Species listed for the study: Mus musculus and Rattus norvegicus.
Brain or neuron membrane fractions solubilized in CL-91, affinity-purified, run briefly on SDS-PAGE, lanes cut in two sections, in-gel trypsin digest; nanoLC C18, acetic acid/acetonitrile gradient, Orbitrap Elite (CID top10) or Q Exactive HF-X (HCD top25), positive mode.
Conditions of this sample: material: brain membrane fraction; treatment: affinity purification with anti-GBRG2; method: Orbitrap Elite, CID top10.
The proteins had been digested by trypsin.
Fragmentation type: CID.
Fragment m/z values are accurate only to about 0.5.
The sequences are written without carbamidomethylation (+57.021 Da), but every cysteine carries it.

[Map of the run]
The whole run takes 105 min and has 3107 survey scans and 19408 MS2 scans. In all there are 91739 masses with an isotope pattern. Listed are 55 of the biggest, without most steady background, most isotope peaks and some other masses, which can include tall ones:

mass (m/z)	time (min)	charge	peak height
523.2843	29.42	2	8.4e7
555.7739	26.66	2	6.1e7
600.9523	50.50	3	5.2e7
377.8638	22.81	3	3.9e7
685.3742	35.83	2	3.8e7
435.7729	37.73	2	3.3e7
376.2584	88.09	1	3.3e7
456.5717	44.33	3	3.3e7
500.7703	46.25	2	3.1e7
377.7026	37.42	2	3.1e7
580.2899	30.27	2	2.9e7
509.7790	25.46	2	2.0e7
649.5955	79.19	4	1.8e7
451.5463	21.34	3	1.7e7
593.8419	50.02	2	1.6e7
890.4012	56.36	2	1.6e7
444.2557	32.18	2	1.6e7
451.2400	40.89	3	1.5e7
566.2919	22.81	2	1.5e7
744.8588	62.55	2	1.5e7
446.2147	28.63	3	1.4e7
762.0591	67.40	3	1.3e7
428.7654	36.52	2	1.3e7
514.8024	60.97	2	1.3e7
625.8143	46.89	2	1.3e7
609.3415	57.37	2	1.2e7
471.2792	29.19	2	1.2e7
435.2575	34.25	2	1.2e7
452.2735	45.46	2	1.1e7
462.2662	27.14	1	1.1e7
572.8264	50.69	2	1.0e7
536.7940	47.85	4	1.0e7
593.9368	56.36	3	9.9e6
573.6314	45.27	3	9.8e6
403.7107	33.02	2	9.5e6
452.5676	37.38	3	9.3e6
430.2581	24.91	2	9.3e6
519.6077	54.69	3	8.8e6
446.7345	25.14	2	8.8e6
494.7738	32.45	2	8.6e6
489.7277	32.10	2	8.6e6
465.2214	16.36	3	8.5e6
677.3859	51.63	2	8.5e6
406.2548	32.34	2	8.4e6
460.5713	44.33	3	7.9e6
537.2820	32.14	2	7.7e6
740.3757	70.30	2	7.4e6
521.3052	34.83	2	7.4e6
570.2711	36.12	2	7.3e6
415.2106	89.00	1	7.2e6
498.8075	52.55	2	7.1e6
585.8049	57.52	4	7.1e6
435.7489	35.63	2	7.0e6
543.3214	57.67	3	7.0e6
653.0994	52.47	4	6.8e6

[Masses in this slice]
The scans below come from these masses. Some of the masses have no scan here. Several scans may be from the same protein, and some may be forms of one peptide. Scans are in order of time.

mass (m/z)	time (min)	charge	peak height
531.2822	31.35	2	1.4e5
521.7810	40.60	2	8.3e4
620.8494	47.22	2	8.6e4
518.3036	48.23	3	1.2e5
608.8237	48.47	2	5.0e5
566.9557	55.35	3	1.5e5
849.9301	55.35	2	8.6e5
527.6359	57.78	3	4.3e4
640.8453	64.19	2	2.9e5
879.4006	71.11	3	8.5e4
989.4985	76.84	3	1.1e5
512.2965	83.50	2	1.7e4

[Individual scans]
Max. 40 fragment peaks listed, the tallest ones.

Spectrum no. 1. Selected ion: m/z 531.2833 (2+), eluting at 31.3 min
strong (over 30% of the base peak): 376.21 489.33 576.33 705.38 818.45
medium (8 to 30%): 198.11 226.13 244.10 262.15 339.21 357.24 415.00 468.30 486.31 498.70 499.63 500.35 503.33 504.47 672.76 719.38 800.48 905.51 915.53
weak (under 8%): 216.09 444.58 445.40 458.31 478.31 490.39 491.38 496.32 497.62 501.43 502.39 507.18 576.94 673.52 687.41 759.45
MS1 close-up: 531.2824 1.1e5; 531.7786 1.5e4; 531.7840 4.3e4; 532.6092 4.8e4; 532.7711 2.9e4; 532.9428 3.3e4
Candidate: K(fo)SLESINSR (highly likely, 85%) or (fo)-KSLESINSR (less likely, 5%)
Too few site-determining ions to place the modification firmly.
Protein: Large ribosomal subunit protein eL30 (Rpl30, P62889)
Peak assignments for the leading candidate: a2 216.09 | b2-H2O 226.13 | b2 244.10 | y2 262.15 | b3-H2O 339.21 | b3 357.24 | y3 376.21 | a4 458.31 | b4-H2O 468.30 | b4 486.31 | y4 489.33 | y4 13C 490.39 | y5 576.33 | y6-H2O 687.41 | y6 705.38 | b7 800.48 | y7 818.45 | y8 905.51

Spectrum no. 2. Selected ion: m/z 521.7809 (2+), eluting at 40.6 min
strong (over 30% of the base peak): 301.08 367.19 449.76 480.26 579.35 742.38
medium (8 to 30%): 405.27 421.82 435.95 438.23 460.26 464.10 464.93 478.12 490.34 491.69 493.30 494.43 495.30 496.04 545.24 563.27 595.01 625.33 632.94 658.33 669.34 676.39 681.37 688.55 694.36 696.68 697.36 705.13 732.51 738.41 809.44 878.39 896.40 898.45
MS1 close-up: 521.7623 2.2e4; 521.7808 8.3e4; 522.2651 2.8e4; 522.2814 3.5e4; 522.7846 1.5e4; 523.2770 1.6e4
Candidate: SGK(fo)YVLGYK (highly likely, 90%)
Protein: Large ribosomal subunit protein eL30 (Rpl30, P62889)
Peak assignments: b3 301.08 | y3 367.19 | y7²⁺ 449.76 | b4 464.10 | y4 480.26 | b5-H2O 545.24 | b5 563.27 | y5 579.35 | b6-H2O 658.33 | b6 676.39 | y6 742.38 | b8-H2O 878.39 | b8 896.40 | y7 898.45

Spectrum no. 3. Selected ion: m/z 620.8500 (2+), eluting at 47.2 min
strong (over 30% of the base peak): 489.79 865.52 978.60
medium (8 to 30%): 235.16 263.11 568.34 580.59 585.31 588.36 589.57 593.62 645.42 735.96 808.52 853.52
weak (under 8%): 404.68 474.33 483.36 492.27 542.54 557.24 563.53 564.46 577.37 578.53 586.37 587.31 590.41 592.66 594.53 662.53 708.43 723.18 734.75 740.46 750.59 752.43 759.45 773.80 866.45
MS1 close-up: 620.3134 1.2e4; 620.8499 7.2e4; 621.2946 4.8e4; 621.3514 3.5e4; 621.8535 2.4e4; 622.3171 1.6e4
Candidate: YVLGYK(fo)QTLK (about even, 55%) or YVLGYKQT(fo)LK (less likely, 20%) or YVLGYKQTLK(fo) (less likely, 10%)
Too few site-determining ions to place the modification firmly.
Protein: Large ribosomal subunit protein eL30 (Rpl30, P62889)
Peak assignments for the leading candidate: a2 235.16 | b2 263.11 | y6²⁺ 404.68 | y8²⁺ 489.79 | a5 568.34 | y5 645.42 | b6 752.43 | y6 808.52 | y7 865.52 | y7 13C 866.45 | y8 978.60

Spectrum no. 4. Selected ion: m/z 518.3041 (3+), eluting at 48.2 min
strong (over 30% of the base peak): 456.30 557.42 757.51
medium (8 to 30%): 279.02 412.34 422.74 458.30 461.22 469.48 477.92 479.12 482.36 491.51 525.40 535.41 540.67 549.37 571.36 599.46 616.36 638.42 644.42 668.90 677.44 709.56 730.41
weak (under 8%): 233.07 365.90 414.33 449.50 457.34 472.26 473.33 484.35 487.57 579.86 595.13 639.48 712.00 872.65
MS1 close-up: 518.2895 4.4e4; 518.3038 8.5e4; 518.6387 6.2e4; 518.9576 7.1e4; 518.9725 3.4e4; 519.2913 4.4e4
Candidate: AKLVILANNCPALR (almost certain, 99%)
Protein: Large ribosomal subunit protein eL30 (Rpl30, P62889)
Peak assignments: y6²⁺ 365.90 | b4 or b8²⁺ 412.34 | y7²⁺ 422.74 | y4 456.30 | y4 13C 457.34 | y8²⁺ 458.30 | b9²⁺ 469.48 | b5 525.40 | b10²⁺ 549.37 | y10²⁺ 571.36 | y5 616.36 | b6 638.42 | b6 13C 639.48 | y12²⁺ 677.44 | b7 709.56 | y6 730.41

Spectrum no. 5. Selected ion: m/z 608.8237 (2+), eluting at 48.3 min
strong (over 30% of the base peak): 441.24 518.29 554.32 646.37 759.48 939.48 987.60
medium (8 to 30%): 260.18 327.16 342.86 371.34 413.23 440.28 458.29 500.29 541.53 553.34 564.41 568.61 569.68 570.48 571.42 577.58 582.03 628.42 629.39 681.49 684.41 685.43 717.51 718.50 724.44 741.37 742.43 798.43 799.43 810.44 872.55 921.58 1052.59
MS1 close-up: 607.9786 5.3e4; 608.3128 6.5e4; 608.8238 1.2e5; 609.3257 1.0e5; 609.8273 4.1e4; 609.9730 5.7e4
Candidate: QTDLLQEELK (almost certain, 99%)
Protein: LHFPL tetraspan subfamily member 4 protein (Lhfpl4, Q5U4E0)
Peak assignments: y2 260.18 | b3-H2O 327.16 | y3-H2O or y6-H2O²⁺ 371.34 | b4-H2O 440.28 | b4-NH3 441.24 | b4 458.29 | y4-H2O 500.29 | y4 518.29 | b5-H2O 553.34 | b5-NH3 554.32 | y5-H2O 628.42 | y5-NH3 629.39 | y5 646.37 | b6-H2O 681.49 | y6 759.48 | b7-H2O 810.44 | y7 872.55 | b8-H2O 939.48 | y8 987.60 | b9-H2O 1052.59

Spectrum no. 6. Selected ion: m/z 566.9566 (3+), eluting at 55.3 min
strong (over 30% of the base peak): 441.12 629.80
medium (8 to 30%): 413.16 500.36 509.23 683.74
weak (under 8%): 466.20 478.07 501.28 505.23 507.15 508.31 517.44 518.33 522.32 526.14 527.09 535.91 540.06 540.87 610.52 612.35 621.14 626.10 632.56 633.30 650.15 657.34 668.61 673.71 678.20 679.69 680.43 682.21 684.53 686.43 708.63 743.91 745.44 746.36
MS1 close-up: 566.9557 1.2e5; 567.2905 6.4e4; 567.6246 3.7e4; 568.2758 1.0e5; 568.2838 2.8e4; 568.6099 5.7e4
Candidate: (pyro)-QTDLLQEELKQENK (highly likely, 90%)
Protein: LHFPL tetraspan subfamily member 4 protein (Lhfpl4, Q5U4E0)
Peak assignments: a4 413.16 | b4 441.12 | y8-H2O²⁺ or y4-H2O 500.36 | y8²⁺ 509.23 | y10²⁺ 629.80 | b6 682.21

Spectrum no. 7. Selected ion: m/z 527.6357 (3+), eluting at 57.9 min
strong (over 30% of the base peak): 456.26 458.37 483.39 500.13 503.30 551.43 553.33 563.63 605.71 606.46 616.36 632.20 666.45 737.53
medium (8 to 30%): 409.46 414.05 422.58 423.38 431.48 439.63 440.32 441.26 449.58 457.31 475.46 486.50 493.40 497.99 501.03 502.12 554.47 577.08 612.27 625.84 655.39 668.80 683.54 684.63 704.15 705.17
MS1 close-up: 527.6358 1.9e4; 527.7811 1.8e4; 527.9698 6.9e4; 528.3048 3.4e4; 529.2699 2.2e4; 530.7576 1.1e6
Relative to scan 4, the neutral mass is about 27.99 Da heavier. Recurring here: that scan's y4, y5 and y8²⁺. Moved by the same mass, divided by the ion's charge: that scan's b5 to 553.33, b6 to 666.45, b7 to 737.53, b9²⁺ to 483.39, b10²⁺ to 563.63.
Candidate: (fo)-AKLVILANNCPALR (more likely than not, 80%) or AK(fo)LVILANNCPALR (less likely, 5%)
Too few site-determining ions to place the modification firmly.
Protein: Large ribosomal subunit protein eL30 (Rpl30, P62889)
Peak assignments for the leading candidate: b4 440.32 | y4 456.26 | y4 13C 457.31 | y8²⁺ 458.37 | b9²⁺ 483.39 | b5 553.33 | b10²⁺ 563.63 | y5 616.36 | b6 666.45 | b13²⁺ 704.15 | b7 737.53

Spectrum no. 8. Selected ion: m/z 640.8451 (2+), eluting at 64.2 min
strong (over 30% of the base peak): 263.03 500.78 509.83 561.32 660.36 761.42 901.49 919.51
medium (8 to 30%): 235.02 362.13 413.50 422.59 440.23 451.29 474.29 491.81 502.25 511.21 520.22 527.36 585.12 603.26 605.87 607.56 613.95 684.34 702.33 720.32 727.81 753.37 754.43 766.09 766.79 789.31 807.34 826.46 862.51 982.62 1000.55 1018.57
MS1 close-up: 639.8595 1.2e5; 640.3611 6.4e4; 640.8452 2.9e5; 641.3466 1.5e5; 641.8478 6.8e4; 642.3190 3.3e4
Candidate: DFVGTTVSSVLR (almost certain, 99%)
Protein: LHFPL tetraspan subfamily member 4 protein (Lhfpl4, Q5U4E0)
Peak assignments: a2 235.02 | b2 263.03 | b3 362.13 | y4 474.29 | y10-H2O²⁺ 500.78 | b5-H2O 502.25 | y10²⁺ 509.83 | b5 520.22 | y5 561.32 | b6-H2O 603.26 | y6 660.36 | b7-H2O 702.33 | b7 720.32 | y7 761.42 | b8-H2O 789.31 | b8 807.34 | y8 862.51 | y9 919.51 | y10-H2O 1000.55 | y10 1018.57

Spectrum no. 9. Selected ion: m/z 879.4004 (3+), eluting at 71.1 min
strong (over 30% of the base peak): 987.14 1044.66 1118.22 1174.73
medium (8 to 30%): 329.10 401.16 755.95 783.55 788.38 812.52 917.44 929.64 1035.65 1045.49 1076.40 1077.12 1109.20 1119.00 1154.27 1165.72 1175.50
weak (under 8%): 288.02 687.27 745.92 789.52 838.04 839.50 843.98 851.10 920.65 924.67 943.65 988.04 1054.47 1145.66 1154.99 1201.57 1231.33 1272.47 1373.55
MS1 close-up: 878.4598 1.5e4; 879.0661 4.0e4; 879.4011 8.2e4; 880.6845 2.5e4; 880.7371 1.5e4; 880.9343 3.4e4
Candidate: TGEMEMPETLNEEQEETQQILR with an M+1 precursor (more likely than not, 65%) or PVYEGGGQCSLDNLQTLCTVCHK (less likely, 10%)
Another sequence also explains some of the peaks.
Protein: Alpha-protein kinase 2 (Alpk2, Q91ZB0), if the peptide is right
Peak assignments for the leading candidate: y5²⁺ 329.10 | y3 or b4-H2O 401.16 | y17-H2O²⁺ 1035.65 | y17²⁺ 1044.66 | y18²⁺ or b19-H2O²⁺ 1109.20 | b19²⁺ 1118.22 | b20-H2O²⁺ or y19-H2O²⁺ 1165.72 | y19²⁺ or b20²⁺ 1174.73 | b21²⁺ 1231.33

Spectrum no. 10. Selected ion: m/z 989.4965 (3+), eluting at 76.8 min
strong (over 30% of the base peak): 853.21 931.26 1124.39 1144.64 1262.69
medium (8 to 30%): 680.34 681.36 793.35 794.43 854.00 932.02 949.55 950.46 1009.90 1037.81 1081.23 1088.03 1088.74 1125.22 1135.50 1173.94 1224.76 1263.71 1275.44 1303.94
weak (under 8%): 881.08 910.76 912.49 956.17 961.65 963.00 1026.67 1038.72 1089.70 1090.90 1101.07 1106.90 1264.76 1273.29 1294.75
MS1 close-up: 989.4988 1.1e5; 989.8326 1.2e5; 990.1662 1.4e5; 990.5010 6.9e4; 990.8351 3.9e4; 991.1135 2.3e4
Candidate: DFVGTTVSSVLRPGGDVSGWGVLPCPVAH (highly likely, 90%)
Protein: LHFPL tetraspan subfamily member 4 protein (Lhfpl4, Q5U4E0)
Peak assignments: y6 680.34 | y6 13C 681.36 | y7 793.35 | y7 13C 794.43 | y17²⁺ 853.21 | y18²⁺ 931.26 | y9 949.55 | y9 13C 950.46 | b20²⁺ 1009.90 | b22²⁺ 1088.03 | y22²⁺ 1124.39 | y10 1135.50 | y23²⁺ 1173.94 | b12 1262.69 | b12 13C 1263.71

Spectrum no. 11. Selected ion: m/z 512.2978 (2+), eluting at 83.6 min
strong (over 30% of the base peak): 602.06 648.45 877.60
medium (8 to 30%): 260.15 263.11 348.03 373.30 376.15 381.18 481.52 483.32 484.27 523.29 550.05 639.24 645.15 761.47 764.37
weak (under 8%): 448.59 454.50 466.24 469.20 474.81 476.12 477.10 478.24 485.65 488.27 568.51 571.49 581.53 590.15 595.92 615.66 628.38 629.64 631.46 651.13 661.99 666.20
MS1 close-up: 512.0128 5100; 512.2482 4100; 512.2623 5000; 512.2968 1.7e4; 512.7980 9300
Candidate: (fo)-SFLFQLLK (highly likely, 85%)
Protein: Cyclin-dependent kinase 5 (Cdk5, P49615)
Peak assignments: y2 260.15 | b2 263.11 | y3 373.30 | b3 376.15 | y6²⁺ 381.18 | y4-H2O 483.32 | y4-NH3 484.27 | b4 523.29 | y5-NH3 631.46 | y5 648.45 | y6 761.47 | b6 764.37 | b7 877.60

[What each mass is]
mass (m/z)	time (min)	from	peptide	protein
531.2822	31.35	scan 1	K(fo)SLESINSR (site uncertain)	Rpl30
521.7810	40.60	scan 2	SGK(fo)YVLGYK	Rpl30
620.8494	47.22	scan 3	YVLGYK(fo)QTLK (site uncertain)	Rpl30
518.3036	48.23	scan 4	AKLVILANNCPALR	Rpl30
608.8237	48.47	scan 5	QTDLLQEELK	Lhfpl4
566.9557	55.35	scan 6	(pyro)-QTDLLQEELKQENK	Lhfpl4
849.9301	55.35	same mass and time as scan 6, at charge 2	(pyro)-QTDLLQEELKQENK	Lhfpl4
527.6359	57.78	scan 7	(fo)-AKLVILANNCPALR (site uncertain)	Rpl30
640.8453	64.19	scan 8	DFVGTTVSSVLR	Lhfpl4
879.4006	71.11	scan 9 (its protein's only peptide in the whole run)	TGEMEMPETLNEEQEETQQILR with an M+1 precursor (uncertain)	Alpk2, if the peptide is right (rests on one peptide)
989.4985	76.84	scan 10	DFVGTTVSSVLRPGGDVSGWGVLPCPVAH	Lhfpl4
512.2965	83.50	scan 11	(fo)-SFLFQLLK	Cdk5

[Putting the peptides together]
- Scans 1, 2, 3, 4 and 7: 4 peptides of Large ribosomal subunit protein eL30 (Rpl30, P62889). These scans cover residues 9-17, 24-36 and 43-56 of its 115 residues.
- Scans 5, 6, 8 and 10: 4 peptides of LHFPL tetraspan subfamily member 4 protein (Lhfpl4, Q5U4E0). These scans cover residues 201-243 of its 247 residues.